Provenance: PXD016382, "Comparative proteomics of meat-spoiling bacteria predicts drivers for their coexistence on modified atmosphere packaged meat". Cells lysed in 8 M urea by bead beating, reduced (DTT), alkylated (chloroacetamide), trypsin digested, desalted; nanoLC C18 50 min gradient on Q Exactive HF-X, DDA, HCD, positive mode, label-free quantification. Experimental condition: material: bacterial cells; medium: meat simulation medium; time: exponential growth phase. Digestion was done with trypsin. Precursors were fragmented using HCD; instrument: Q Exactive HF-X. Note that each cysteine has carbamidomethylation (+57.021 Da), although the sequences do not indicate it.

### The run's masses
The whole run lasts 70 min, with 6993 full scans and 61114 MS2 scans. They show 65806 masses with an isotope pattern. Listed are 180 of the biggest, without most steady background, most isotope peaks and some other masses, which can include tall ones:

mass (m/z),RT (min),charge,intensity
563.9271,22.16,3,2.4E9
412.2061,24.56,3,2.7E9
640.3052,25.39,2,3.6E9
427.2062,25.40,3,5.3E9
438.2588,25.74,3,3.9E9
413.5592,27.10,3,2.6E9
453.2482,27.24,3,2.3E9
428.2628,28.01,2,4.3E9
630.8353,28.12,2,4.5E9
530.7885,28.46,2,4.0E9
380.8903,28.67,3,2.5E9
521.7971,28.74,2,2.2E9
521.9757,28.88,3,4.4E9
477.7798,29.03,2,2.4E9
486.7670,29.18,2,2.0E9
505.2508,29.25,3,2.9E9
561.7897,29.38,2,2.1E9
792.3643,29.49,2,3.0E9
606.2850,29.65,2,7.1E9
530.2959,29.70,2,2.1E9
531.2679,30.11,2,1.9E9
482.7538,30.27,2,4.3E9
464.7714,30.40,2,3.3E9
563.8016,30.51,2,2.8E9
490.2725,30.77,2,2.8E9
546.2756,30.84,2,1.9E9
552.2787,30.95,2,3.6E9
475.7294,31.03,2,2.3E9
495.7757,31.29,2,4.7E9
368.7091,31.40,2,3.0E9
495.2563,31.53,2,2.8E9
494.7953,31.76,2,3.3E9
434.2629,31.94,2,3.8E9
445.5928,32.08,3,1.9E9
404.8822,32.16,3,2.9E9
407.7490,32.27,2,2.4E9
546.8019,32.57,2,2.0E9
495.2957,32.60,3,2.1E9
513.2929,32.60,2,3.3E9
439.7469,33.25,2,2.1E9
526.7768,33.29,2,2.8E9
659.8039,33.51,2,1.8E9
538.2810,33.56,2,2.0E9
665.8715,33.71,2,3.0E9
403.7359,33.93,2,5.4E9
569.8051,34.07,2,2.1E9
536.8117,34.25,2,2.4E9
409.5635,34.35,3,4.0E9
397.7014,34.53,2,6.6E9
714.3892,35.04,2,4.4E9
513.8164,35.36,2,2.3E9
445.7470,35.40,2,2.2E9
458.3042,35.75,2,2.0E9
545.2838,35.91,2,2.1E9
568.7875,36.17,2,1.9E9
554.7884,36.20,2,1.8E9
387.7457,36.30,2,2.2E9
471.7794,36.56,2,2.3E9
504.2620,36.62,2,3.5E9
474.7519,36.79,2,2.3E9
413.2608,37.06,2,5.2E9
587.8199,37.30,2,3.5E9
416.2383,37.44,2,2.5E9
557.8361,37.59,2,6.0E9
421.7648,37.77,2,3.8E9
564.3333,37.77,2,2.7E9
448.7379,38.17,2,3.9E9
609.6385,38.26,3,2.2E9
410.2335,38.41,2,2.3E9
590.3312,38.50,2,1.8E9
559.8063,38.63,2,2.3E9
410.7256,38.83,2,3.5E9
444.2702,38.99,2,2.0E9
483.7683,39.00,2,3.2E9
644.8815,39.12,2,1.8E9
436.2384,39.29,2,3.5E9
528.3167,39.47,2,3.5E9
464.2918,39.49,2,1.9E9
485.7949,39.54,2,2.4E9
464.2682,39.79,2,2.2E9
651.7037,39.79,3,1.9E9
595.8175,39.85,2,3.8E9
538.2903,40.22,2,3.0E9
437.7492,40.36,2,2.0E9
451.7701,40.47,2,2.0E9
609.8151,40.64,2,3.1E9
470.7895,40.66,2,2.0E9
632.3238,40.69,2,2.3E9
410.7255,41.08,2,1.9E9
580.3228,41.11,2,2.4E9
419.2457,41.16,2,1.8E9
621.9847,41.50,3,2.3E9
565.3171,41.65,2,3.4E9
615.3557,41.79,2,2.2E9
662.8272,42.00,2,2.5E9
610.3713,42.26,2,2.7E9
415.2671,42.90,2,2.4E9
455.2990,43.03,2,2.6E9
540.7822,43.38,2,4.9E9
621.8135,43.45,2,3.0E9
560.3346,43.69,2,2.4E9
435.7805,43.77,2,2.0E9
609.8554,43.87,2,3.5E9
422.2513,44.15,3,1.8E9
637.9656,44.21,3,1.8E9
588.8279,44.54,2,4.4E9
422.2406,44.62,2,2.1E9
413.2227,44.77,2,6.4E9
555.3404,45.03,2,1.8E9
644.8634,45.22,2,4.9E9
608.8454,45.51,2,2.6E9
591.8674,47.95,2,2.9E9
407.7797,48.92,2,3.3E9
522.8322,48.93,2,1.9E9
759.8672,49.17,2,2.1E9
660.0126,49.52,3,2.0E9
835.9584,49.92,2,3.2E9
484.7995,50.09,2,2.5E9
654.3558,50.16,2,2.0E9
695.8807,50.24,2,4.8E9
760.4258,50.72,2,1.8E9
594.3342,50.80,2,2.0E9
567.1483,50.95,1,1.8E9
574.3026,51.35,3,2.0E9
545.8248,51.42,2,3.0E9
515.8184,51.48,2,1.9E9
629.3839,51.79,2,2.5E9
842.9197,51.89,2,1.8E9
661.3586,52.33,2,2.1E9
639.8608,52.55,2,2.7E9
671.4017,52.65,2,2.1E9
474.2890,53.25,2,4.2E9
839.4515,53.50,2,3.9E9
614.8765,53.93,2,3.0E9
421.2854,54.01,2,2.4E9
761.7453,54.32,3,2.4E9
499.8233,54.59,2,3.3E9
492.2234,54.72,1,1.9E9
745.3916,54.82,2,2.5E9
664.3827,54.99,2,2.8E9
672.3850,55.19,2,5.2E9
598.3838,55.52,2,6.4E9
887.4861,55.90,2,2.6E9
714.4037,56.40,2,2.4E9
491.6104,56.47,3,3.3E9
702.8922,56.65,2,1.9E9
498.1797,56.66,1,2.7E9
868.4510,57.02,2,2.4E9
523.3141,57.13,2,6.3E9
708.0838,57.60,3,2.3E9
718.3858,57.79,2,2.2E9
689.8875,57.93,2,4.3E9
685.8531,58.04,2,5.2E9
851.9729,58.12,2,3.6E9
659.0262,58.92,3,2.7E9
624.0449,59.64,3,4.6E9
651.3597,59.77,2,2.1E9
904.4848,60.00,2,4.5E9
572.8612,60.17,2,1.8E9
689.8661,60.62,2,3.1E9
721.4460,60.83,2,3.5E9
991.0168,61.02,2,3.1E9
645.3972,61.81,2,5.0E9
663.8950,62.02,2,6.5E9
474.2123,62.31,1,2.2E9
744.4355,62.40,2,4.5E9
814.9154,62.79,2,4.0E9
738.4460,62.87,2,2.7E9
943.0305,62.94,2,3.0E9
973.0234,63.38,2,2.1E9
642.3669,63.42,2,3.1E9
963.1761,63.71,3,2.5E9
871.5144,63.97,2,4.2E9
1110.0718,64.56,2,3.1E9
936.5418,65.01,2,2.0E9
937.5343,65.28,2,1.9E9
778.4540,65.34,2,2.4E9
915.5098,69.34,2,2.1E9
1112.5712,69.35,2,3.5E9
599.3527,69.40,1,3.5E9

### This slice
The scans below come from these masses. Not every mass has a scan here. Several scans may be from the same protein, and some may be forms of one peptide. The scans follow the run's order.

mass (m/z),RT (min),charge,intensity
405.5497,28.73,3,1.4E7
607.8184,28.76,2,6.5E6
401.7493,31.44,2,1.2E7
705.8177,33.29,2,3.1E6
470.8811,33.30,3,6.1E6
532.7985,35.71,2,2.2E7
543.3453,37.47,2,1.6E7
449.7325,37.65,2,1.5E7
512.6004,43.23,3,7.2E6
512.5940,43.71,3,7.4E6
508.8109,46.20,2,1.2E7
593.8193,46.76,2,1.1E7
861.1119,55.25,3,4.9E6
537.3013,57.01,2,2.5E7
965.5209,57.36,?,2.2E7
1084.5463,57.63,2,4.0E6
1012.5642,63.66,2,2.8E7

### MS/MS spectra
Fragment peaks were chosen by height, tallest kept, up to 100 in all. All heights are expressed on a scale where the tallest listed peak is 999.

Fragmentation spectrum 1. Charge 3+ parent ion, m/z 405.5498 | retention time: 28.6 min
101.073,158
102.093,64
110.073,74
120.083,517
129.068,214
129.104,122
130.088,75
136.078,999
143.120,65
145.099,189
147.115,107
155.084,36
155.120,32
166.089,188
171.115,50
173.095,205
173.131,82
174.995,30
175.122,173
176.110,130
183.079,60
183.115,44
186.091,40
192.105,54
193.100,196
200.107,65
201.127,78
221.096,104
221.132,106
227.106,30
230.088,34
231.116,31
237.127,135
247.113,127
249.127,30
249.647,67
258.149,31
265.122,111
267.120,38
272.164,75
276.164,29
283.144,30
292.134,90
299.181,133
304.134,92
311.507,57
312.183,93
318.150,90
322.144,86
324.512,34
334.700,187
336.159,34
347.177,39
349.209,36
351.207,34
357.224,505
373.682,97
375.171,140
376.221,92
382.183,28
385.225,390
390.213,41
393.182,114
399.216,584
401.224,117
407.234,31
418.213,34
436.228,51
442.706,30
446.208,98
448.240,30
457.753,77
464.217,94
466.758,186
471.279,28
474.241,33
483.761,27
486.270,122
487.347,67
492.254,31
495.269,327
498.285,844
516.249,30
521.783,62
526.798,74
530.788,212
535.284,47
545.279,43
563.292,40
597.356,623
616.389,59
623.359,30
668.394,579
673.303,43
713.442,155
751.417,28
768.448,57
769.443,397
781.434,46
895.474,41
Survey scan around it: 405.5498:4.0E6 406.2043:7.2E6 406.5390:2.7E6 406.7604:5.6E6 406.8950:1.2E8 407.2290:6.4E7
Peak labels: Imm-F (120.083), y1-H2O (129.104), y1 (147.115), a2 (221.132), y5++ (312.183), y1-NH3 (130.088), Imm-H (110.073), y7 (781.434), y8 (895.474), y2-H2O (258.149), b2-H2O (231.116), y5 (623.359), y8++ (448.240), b2 (249.127), y9++ (483.761)
Sequence: FTANGTHPLEK - 90%
Protein: NAD(P)/FAD-dependent oxidoreductase (MX635_03440, A0AAW8R6R4)

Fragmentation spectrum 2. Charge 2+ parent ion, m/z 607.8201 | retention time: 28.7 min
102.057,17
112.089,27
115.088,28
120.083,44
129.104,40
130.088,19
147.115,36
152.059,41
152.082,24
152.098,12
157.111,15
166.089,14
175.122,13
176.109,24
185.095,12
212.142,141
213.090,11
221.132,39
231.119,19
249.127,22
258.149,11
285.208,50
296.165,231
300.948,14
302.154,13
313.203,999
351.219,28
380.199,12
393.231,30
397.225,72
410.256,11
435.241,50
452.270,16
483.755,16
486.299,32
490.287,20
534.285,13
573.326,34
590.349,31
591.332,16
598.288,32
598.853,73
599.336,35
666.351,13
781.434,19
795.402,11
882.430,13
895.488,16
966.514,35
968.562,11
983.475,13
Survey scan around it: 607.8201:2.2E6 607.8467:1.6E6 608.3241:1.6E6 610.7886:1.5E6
The same neutral mass as scan 1, in a different charge state and at about the same time. The peaks in common include that scan's b2, y1 and y7.
Peak labels: Imm-F (120.083), y1-H2O (129.104), a2 (221.132), y1 (147.115), y9 (966.514), y4 (486.299), b2 (249.127), y7 (781.434), b2-H2O (231.119), y1-NH3 (130.088), Imm-E (102.057), b3-H2O (302.154), y10++ (534.285), y2-H2O (258.149)
Sequence: FTANGTHPLEK - 90%
Protein: NAD(P)/FAD-dependent oxidoreductase (MX635_03440, A0AAW8R6R4)

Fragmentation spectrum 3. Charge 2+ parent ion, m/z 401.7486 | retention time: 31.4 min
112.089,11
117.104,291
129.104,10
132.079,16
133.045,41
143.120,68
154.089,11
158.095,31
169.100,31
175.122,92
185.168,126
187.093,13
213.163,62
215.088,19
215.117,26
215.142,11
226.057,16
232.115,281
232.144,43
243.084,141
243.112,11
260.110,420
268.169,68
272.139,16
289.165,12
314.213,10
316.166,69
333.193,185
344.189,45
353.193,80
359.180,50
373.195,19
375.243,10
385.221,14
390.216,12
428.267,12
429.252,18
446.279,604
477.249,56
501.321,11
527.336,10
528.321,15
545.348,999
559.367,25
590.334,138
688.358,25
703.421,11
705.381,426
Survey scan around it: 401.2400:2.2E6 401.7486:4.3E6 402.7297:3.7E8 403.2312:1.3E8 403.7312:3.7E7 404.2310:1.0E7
Peak labels: y6 (590.334), a2 (185.168), y1 (175.122), b2 (213.163), y5 (477.249), y2 (232.144), y1-NH3 (158.095), y2-NH3 (215.117), y3-NH3 (272.139), y3 (289.165), y4 (390.216), y7 (703.421), Imm-R-NH3 (112.089)
Sequence: VILSTGGR - 90%
Protein: NAD(P)/FAD-dependent oxidoreductase (MX635_03440, A0AAW8R6R4)
Probable co-eluting peptide: VCVITGR (2+), giving b2 (260.110), y3 (333.193), b3 (359.180), y4 (446.279), y5 (545.348), y6 (705.381)

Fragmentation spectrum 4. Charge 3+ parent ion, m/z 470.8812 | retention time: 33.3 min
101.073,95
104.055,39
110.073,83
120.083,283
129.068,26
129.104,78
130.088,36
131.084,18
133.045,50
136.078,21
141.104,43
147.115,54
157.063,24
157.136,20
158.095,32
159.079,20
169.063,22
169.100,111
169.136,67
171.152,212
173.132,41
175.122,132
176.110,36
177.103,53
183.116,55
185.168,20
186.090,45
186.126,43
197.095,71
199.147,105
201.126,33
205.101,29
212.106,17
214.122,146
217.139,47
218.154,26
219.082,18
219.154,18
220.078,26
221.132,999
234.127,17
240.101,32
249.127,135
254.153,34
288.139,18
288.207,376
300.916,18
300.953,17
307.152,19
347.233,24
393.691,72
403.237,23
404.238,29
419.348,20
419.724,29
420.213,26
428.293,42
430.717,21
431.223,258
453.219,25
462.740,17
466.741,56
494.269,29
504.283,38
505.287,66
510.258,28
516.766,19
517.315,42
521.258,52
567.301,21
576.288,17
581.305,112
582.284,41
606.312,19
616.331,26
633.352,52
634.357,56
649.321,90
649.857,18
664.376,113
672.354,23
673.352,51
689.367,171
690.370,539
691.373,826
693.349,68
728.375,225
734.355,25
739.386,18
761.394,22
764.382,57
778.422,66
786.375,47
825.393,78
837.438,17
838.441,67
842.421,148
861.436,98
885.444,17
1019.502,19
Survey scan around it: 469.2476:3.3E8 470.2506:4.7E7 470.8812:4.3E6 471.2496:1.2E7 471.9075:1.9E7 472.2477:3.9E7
Peak labels: Imm-F (120.083), y1 (175.122), Imm-Q (101.073), y5 (649.321), Imm-H (110.073), y6++ (393.691), y4 (521.258), a1 (133.045), y6 (786.375), y9++ (582.284), Imm-M (104.055), y1-NH3 (158.095), a2 (220.078), y3 (420.213), y8++ (516.766), y7 (885.444)
Sequence: CSMFVHQTMNR - 90%
Protein: NAD(P)/FAD-dependent oxidoreductase (MX635_03440, A0AAW8R6R4)
Probable co-eluting peptide: VNFSM[Oxidation]TVK (2+), giving y1 (147.115), b2 (214.122), y3 (347.233), y4 (494.269), y5 (581.305), y6 (728.375), y7 (842.421)

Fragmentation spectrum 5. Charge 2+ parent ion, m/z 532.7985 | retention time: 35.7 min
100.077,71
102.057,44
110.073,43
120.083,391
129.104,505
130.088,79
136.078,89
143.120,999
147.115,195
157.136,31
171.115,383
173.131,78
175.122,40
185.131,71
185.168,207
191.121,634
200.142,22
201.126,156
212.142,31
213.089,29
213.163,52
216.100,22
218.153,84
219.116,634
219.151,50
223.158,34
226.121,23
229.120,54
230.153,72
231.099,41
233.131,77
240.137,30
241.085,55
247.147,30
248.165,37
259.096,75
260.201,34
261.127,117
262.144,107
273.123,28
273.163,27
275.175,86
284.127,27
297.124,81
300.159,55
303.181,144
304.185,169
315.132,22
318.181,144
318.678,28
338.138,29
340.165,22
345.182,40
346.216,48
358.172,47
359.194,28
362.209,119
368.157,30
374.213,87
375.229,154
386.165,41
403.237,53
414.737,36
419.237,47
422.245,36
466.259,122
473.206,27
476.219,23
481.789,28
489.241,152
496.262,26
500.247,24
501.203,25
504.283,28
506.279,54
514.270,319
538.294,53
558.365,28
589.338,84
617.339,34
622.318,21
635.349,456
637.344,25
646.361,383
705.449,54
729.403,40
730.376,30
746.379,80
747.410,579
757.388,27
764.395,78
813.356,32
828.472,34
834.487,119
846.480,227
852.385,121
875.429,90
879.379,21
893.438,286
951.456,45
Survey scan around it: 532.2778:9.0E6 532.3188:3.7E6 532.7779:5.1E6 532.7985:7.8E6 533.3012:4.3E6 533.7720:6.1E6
Peak labels: b2 (219.116), a2 (191.121), y8 (747.410), y1-H2O (129.104), Imm-F (120.083), y7 (646.361), y9 (846.480), y1 (147.115), y3 (362.209), y8++ (374.213), y6 (589.338), y1-NH3 (130.088), y2-H2O (230.153), b4 (419.237), y3-NH3 (345.182), y8-H2O (729.403), y2 (248.165), y9-H2O++ (414.737), y9-H2O (828.472), int(TGGG) (273.123), int(TGG) (216.100)
Sequence: AFVTGGGINTK - 99%
Protein: NAD(P)/FAD-dependent oxidoreductase (MX635_03440, A0AAW8R6R4)
Probable co-eluting peptide: AVEEPYLDK (2+), giving b2 (171.115), y2 (262.144), b3 (300.159), y3 (375.229), y4 (538.294), y5 (635.349), y6 (764.395), y7 (893.438)

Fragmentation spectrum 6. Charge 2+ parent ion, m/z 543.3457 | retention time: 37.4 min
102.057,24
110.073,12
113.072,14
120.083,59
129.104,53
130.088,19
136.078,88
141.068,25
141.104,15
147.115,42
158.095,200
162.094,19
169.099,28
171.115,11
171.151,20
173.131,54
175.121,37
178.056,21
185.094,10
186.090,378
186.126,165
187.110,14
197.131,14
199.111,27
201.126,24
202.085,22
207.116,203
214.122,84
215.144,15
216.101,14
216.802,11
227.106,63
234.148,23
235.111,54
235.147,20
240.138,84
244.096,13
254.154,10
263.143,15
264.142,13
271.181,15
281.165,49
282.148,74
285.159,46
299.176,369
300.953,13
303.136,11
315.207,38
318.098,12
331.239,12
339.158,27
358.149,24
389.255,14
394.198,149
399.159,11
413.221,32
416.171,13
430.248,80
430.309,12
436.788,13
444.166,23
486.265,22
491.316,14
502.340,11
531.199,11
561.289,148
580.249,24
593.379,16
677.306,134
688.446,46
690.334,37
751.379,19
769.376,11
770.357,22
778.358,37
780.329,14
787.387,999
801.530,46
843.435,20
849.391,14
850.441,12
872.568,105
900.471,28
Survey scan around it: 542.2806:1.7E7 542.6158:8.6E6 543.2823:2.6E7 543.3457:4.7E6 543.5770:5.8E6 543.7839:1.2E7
Peak labels: a2 (186.126), y8 (872.568), b2 (214.122), y1-H2O (129.104), y7 (801.530), y6 (688.446), b3 (285.159), y1 (147.115), y1-NH3 (130.088), y3 (389.255), y8++ (436.788), y4 (502.340)
Sequence: NVALSVLNKK - 90%
Protein: NAD(P)/FAD-dependent oxidoreductase (MX635_03440, A0AAW8R6R4)
Probable co-eluting peptide: NAIPEMPASR (2+), giving y1 (175.121), b2 (186.090), b3 (299.176), y4 (430.248), y5 (561.289), y6 (690.334), y7 (787.387), y8 (900.471)

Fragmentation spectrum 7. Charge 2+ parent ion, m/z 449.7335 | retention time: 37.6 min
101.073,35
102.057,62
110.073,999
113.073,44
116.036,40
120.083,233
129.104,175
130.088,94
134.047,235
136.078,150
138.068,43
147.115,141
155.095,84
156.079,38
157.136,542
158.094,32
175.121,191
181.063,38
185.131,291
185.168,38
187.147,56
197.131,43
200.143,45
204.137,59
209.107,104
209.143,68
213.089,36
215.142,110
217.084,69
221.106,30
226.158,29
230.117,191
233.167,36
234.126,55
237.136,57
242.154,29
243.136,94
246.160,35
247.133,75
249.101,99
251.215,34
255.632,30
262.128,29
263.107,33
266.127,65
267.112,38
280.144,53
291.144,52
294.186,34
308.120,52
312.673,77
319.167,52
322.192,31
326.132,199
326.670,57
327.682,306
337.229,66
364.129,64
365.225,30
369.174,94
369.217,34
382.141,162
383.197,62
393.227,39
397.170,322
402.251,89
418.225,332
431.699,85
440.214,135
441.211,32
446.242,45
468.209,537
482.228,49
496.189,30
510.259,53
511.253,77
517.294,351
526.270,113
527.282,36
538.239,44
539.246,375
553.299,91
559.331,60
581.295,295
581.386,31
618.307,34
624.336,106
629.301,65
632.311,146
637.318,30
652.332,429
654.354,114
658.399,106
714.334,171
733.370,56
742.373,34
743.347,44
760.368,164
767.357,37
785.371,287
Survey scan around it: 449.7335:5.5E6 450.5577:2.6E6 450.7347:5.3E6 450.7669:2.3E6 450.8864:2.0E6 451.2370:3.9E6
Peak labels: Imm-H (110.073), a2 (157.136), b7 (652.332), int(AGMH) (397.170), b6 (581.295), b2 (185.131), y8 (785.371), y1 (134.047), int(GMH) (326.132), y7 (714.334), y5 (526.270), a7 (624.336), a6 (553.299), y2 (247.133), b7++ (326.670), b5 (510.259), int(HAA) (280.144), y1-H2O (116.036), int(HAAL) (393.227), y8-H2O (767.357), b5++ (255.632), b3 (242.154)
Sequence: IAGMHAALD - 99%
Protein: NAD(P)/FAD-dependent oxidoreductase (MX635_03440, A0AAW8R6R4)

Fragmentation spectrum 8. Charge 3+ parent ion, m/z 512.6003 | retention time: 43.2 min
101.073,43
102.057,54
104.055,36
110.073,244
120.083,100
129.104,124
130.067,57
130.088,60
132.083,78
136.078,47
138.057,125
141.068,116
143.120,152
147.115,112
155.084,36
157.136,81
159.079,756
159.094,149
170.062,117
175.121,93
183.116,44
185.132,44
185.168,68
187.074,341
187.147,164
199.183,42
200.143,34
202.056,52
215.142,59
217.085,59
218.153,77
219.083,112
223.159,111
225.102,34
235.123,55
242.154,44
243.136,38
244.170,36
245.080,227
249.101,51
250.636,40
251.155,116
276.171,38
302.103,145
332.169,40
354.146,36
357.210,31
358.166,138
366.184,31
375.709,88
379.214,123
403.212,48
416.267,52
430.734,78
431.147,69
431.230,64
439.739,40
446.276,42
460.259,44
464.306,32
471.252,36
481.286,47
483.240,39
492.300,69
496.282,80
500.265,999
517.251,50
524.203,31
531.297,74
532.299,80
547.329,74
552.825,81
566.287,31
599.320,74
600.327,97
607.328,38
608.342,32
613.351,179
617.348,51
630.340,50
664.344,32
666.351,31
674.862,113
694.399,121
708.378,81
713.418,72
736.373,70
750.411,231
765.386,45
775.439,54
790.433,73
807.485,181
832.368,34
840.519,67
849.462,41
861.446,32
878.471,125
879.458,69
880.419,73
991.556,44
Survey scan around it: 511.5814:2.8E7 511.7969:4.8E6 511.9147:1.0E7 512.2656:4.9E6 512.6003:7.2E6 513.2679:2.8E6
Peak labels: y5 (500.265), a2 (159.079), b2 (187.074), Imm-H (110.073), y7 (750.411), int(DE) (245.080), y6 (613.351), b3 (302.103), int(DEI) (358.166), y8 (878.471), int(IQH) (379.214), int(HI) (251.155), y12++ (674.862), int(HI-CO) (223.159), y1 (175.121), y7++ (375.709), y10++ (552.825), y9++ (496.282), b4 (431.147), int(IIQH) (492.300), y8-NH3++ (431.230), int(DE-CO) (217.085), int(EI-CO) (215.142), Imm-E (102.057), y11++ (617.348), y4 (403.212), int(IQ) (242.154), y9 (991.556), Imm-Q (101.073), y5++ (250.636), y8++ (439.739), y5-NH3 (483.240), int(EI) (243.136), int(PG) (155.084), int(DEII) (471.252), y11-H2O++ (608.342), y8-NH3 (861.446), y12-NH3++ (666.351)
Sequence: DADEIIQHIPGNGR selected as M+1 - 99%
Protein: NAD(P)/FAD-dependent oxidoreductase (MX635_03440, A0AAW8R6R4)

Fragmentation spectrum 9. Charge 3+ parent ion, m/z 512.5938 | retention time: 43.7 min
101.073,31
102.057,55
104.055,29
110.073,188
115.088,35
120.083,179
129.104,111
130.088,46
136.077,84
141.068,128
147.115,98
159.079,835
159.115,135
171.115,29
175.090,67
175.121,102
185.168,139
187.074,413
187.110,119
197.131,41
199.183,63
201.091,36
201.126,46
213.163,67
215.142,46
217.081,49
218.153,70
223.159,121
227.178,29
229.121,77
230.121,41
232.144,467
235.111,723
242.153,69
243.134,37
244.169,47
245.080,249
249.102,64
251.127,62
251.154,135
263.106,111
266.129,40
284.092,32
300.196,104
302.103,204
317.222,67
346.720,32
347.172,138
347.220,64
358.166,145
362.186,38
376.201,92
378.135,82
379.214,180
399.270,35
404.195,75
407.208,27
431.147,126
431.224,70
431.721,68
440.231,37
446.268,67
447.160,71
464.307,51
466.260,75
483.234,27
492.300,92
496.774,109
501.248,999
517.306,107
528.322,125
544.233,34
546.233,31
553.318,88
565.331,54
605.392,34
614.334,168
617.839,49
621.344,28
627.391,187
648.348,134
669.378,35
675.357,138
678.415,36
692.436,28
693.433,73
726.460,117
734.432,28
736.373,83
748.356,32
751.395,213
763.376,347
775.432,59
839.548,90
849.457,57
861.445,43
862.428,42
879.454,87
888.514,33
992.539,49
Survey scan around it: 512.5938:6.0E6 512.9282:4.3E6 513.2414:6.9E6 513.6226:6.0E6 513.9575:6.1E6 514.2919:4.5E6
Peak labels: y5 (501.248), a2 (159.079), y2 (232.144), b2 (187.074), int(DE) (245.080), y7 (751.395), b3 (302.103), Imm-H (110.073), int(IQH) (379.214), y6 (614.334), int(DEI) (358.166), y12++ (675.357), y3 (347.172), int(HI) (251.154), b4 (431.147), int(HI-CO) (223.159), y9++ (496.774), y1 (175.121), int(IIQH) (492.300), y7++ (376.201), y10++ (553.318), y8 (879.454), y4 (404.195), int(IQ) (242.153), y8-NH3++ (431.721), int(II-CO) (199.183), y5++ (251.127), Imm-E (102.057), y11++ (617.839), y9 (992.539), y8-NH3 (862.428), int(QH) (266.129), y8++ (440.231), b5 (544.233), b3-H2O (284.092), Imm-Q (101.073), int(II) (227.178)
Sequence: DADEIIQHIPGN[Deamidated]GR - 99%
Protein: NAD(P)/FAD-dependent oxidoreductase (MX635_03440, A0AAW8R6R4)

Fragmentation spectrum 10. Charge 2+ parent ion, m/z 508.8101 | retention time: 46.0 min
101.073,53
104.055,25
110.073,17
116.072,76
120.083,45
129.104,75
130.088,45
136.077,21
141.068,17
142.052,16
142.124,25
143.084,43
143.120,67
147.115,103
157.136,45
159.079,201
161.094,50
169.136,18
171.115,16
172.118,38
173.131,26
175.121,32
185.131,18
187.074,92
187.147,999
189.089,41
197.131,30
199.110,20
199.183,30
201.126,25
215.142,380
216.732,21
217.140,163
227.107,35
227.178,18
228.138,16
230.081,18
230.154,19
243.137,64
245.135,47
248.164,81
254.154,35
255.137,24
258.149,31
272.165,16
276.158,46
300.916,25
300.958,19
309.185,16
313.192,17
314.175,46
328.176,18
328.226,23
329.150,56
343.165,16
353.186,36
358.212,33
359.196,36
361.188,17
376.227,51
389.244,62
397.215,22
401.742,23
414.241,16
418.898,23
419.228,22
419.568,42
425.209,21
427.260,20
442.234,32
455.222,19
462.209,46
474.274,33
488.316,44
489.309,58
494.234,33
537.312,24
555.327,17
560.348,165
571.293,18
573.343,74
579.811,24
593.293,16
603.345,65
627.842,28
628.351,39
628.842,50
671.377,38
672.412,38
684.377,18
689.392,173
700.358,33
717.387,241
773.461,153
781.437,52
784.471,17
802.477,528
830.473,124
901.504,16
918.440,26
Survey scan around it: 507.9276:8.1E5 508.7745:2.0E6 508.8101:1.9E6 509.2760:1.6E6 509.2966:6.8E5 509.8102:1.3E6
Peak labels: a2 (187.147), y7 (802.477), b2 (215.142), y6 (689.392), y5 (560.348), y1 (147.115), y2 (248.164), y1-H2O (129.104), int(LE) (243.137), y4 (489.309), Imm-Q (101.073), y3 (376.227), int(LEA) (314.175), y1-NH3 (130.088), int(AL-CO) (157.136), y6-H2O (671.377), y3-NH3 (359.196), y3-H2O (358.212), int(EALQ) (442.234), int(IL-CO) (199.183), b2-H2O (197.131), b3 (328.226), y7++ (401.742), int(ILEA) (427.260), y2-H2O (230.154), int(AL) (185.131), int(IL) (227.178), int(ALQ) (313.192), y7-H2O (784.471), y5-NH3++ (272.165), int(ALQT) (414.241)
Sequence: TILEALQTK - 99%
Protein: NAD(P)/FAD-dependent oxidoreductase (MX635_03440, A0AAW8R6R4)

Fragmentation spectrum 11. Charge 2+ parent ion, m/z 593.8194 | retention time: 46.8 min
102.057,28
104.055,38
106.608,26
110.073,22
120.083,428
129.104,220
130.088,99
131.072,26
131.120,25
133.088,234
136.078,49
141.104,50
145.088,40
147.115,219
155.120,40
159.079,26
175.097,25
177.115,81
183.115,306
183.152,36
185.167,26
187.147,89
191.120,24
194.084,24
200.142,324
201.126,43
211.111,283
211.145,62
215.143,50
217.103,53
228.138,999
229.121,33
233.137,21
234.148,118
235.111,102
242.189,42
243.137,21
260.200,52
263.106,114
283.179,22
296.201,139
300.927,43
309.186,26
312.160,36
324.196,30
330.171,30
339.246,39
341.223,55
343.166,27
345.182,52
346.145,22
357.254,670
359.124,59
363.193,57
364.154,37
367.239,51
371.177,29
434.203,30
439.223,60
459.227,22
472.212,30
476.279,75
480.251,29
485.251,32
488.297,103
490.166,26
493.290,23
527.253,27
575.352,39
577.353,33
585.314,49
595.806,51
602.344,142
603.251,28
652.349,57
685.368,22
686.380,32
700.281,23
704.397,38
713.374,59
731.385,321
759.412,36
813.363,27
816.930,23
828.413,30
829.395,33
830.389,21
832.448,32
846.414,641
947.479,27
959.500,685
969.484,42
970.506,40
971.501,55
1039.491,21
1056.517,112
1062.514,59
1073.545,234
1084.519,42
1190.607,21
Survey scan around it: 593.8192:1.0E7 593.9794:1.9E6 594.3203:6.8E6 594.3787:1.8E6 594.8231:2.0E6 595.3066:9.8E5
Peak labels: b2 (228.138), y8 (959.500), y3 (357.254), y7 (846.414), a2 (200.142), y6 (731.385), b2-NH3 (211.111), y9 (1073.545), y1-H2O (129.104), y1 (147.115), y5 (602.344), y9-NH3 (1056.517), y4 (488.297), y1-NH3 (130.088), int(PL) (211.145), b4-NH3 (439.223), int(DEN) (359.124), y6-H2O (713.374), b3 (341.223), y2 (260.200), y5-NH3 (585.314), int(LD-CO) (201.126), y2-H2O (242.189), y3-H2O (339.246), Imm-M (104.055), int(PL-CO) (183.152), y7-NH3 (829.395), int(LD) (229.121), b3-NH3 (324.196), int(NLDE) (472.212), y8++ (480.251), Imm-E (102.057), b7-NH3 (813.363), int(NLD) (343.166), int(DENM) (490.166), b7 (830.389)
Sequence: LNLDENMPLK - 99%
Protein: NAD(P)/FAD-dependent oxidoreductase (MX635_03440, A0AAW8R6R4)

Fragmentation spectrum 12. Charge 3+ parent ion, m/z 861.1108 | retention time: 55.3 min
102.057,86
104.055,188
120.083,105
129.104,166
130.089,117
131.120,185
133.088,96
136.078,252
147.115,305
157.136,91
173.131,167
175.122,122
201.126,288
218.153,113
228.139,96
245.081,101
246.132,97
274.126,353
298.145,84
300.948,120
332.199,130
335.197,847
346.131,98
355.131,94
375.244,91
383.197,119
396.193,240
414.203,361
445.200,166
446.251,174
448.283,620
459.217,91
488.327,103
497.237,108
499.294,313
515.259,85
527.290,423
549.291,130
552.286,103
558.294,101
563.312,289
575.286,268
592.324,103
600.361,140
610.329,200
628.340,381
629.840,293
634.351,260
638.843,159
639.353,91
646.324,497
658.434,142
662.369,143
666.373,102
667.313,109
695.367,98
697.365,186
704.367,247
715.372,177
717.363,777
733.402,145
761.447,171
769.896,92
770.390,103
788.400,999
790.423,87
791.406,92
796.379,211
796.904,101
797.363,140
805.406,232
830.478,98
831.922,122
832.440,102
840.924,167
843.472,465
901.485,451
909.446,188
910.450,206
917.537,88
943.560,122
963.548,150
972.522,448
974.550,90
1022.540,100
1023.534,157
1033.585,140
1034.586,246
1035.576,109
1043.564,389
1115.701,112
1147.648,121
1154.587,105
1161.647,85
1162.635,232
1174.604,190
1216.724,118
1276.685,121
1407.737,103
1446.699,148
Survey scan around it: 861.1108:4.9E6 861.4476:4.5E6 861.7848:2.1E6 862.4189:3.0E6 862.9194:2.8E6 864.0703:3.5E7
Peak labels: y8 (788.400), y7 (717.363), y6 (646.324), y9 (901.485), y10 (972.522), y11 (1043.564), int(MAA) (274.126), y1 (147.115), b14-H2O++ (629.840), y2-NH3 (201.126), y5 (575.286), b15++ (704.367), b17++ (805.406), b13++ (610.329), y12 (1174.604), Imm-M (104.055), b7 (761.447), b18++ (840.924), y1-H2O (129.104), b14++ (638.843), b6 (662.369), b5 (549.291), y3 (332.199), b18-H2O++ (831.922), b14 (1276.685), y1-NH3 (130.089), y2 (218.153), y8-H2O (770.390), b15 (1407.737), b15-H2O++ (695.367), b16++ (769.896), b10 (974.550), b9 (917.537), Imm-E (102.057)
Sequence: TNPHVIVVGGGTSGMMAAIAAAENNAK - 99%
Protein: NAD(P)/FAD-dependent oxidoreductase (MX635_03440, A0AAW8R6R4)

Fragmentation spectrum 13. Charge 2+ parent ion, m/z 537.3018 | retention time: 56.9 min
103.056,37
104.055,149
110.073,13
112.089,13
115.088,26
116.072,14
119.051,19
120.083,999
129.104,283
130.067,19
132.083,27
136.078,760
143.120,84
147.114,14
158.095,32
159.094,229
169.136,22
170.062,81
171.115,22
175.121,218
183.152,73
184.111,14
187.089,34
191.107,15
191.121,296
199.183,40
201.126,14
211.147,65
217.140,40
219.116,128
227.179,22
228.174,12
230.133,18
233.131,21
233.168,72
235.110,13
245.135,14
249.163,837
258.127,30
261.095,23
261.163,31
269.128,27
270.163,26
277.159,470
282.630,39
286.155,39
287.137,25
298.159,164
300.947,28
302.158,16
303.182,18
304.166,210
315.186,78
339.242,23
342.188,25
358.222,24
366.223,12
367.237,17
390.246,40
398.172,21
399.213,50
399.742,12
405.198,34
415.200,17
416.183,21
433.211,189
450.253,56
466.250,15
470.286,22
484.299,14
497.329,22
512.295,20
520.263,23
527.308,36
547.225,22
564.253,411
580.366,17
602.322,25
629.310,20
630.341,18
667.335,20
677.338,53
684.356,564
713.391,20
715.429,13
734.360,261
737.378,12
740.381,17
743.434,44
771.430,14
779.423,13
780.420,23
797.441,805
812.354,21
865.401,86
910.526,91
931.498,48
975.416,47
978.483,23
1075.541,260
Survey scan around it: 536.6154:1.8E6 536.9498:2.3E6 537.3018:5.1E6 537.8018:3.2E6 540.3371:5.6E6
Peak labels: Imm-F (120.083), a2 (249.163), y6 (797.441), Imm-Y (136.078), y5 (684.356), b2 (277.159), y1 (175.121), y7 (910.526), int(LF-CO) (233.168), y3 (450.253), int(LL-CO) (199.183), b3 (390.246), y2-NH3 (286.155), y1-NH3 (158.095), int(LF) (261.163), y4-NH3 (520.263), y6-NH3 (780.420), int(LL) (227.179), y5-NH3 (667.335), y2 (303.182), y6-H2O (779.423), Imm-R-NH3 (112.089), int(FS) (235.110)
Sequence: YLLFSFQR - 99%
Protein: NAD(P)/FAD-dependent oxidoreductase (MX635_03440, A0AAW8R6R4)
Probable co-eluting peptide: FAWKPLMGIMEER (3+), giving b2 (219.116), y2 (304.166), b3 (405.198), y3 (433.211), y4 (564.253), y5 (677.338), y6 (734.360), b6 (743.434), y7 (865.401), b8 (931.498), y8 (978.483), y9 (1075.541)

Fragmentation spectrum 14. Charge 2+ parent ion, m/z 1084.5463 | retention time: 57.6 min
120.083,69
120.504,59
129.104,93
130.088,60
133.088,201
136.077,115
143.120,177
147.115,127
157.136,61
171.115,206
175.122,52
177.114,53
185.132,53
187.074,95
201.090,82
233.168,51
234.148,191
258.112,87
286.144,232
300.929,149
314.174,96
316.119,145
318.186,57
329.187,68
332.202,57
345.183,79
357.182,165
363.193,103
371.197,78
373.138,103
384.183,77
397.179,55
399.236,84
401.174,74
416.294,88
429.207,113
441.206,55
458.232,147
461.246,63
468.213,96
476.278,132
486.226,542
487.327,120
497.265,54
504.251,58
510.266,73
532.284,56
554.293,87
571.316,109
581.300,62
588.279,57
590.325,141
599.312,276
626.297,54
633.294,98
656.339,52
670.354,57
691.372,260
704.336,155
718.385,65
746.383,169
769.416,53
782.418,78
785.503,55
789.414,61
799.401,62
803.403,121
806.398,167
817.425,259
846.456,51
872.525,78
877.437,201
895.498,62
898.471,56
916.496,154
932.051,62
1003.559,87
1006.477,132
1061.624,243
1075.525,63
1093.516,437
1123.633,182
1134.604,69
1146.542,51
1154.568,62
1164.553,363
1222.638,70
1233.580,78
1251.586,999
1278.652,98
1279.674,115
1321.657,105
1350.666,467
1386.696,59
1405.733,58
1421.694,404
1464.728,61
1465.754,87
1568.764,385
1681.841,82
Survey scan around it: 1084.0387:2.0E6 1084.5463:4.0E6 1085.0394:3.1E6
Peak labels: none made
Sequence: no confident match
Part of the spectrum fits: AVIDGDMDAGSMMSGQIAGLVK (2+), giving y5 (487.327), y9 (872.525), y10 (1003.559), y11 (1134.604), y13 (1278.652)

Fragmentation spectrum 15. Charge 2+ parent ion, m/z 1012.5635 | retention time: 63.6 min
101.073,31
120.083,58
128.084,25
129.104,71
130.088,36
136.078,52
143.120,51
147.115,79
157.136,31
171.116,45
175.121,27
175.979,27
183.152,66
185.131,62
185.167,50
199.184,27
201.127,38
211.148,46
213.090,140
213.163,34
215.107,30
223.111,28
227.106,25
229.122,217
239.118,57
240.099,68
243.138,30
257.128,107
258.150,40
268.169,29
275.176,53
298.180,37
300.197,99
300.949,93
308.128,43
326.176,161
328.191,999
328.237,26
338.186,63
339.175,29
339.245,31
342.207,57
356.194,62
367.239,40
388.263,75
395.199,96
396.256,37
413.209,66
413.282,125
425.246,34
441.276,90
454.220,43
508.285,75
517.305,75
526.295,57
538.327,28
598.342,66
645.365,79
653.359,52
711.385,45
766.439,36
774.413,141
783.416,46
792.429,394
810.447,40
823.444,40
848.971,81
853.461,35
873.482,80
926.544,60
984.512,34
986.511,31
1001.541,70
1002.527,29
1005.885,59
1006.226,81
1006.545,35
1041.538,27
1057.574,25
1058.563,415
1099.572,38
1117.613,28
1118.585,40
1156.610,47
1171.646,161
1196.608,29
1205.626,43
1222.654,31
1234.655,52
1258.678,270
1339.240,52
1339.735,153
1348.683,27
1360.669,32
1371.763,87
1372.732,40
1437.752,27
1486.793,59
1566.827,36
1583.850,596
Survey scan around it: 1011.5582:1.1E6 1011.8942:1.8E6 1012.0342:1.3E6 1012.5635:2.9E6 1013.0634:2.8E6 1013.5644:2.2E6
Peak labels: b3 (328.191), y14 (1583.850), y9 (1058.563), y14++ (792.429), y11 (1258.678), b2 (229.122), y10 (1171.646), int(LPD) (326.176), y6 (774.413), int(PD) (213.090), a4 (413.282), a3 (300.197), b4 (441.276), y12 (1371.763), y15++ (848.971), y7 (873.482), y1 (147.115), y5 (645.365), y3 (388.263), y4 (517.305), y1-H2O (129.104), y8 (1001.541), int(PDLS) (413.209), int(LP-CO) (183.152), y13 (1486.793), int(PDLSI) (526.295), y2 (275.176), b6 (653.359), int(IG-CO) (143.120), int(VL-CO) (185.167), int(LP) (211.148), y14-H2O++ (783.416), int(IG) (171.116), y2-NH3 (258.150), a2 (201.127), y14-NH3 (1566.827), y1-NH3 (130.088), b7 (766.439), int(VL) (213.163), y8-NH3 (984.512), int(DVLP) (425.246), Imm-Q (101.073), int(EL) (243.138), int(DV) (215.107), b5 (538.327), y9-NH3 (1041.538)
Sequence: LDVLPDLSIGQVEQELQK - 50%; else LDVLPDLSLGQVEQELQK - 50%
I/L variants: identical fragment masses.
Protein: NAD(P)/FAD-dependent oxidoreductase (MX635_03440, A0AAW8R6R4)

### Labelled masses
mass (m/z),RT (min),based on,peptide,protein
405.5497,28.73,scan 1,FTANGTHPLEK,NAD(P)/FAD-dependent oxidoreductase (A0AAW8R6R4)
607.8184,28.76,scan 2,FTANGTHPLEK,NAD(P)/FAD-dependent oxidoreductase (A0AAW8R6R4)
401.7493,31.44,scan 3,VILSTGGR,NAD(P)/FAD-dependent oxidoreductase (A0AAW8R6R4)
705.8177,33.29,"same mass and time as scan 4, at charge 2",CSMFVHQTMNR,NAD(P)/FAD-dependent oxidoreductase (A0AAW8R6R4)
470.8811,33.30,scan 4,CSMFVHQTMNR,NAD(P)/FAD-dependent oxidoreductase (A0AAW8R6R4)
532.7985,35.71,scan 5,AFVTGGGINTK,NAD(P)/FAD-dependent oxidoreductase (A0AAW8R6R4)
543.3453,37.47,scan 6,NVALSVLNKK,NAD(P)/FAD-dependent oxidoreductase (A0AAW8R6R4)
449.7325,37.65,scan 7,IAGMHAALD,NAD(P)/FAD-dependent oxidoreductase (A0AAW8R6R4)
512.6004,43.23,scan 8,DADEIIQHIPGNGR selected as M+1,NAD(P)/FAD-dependent oxidoreductase (A0AAW8R6R4)
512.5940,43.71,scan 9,DADEIIQHIPGN[Deamidated]GR,NAD(P)/FAD-dependent oxidoreductase (A0AAW8R6R4)
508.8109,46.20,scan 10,TILEALQTK,NAD(P)/FAD-dependent oxidoreductase (A0AAW8R6R4)
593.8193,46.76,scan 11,LNLDENMPLK,NAD(P)/FAD-dependent oxidoreductase (A0AAW8R6R4)
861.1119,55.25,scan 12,TNPHVIVVGGGTSGMMAAIAAAENNAK,NAD(P)/FAD-dependent oxidoreductase (A0AAW8R6R4)
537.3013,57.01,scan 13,YLLFSFQR,NAD(P)/FAD-dependent oxidoreductase (A0AAW8R6R4)
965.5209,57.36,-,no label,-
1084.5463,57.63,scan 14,no label,-
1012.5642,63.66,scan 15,LDVLPDLSIGQVEQELQK (I or L uncertain),NAD(P)/FAD-dependent oxidoreductase (A0AAW8R6R4)

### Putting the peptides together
- Scans 1, 2, 3, 4, 5, 6, 7, 8, 9, 10, 11, 12, 13 and 15: 12 peptides of NAD(P)/FAD-dependent oxidoreductase (MX635_03440, A0AAW8R6R4). These scans cover residues 2-28, 57-70, 112-120, 160-167, 218-227, 253-263, 273-290, 312-329, 348-369 and 411-419 of its 419 residues.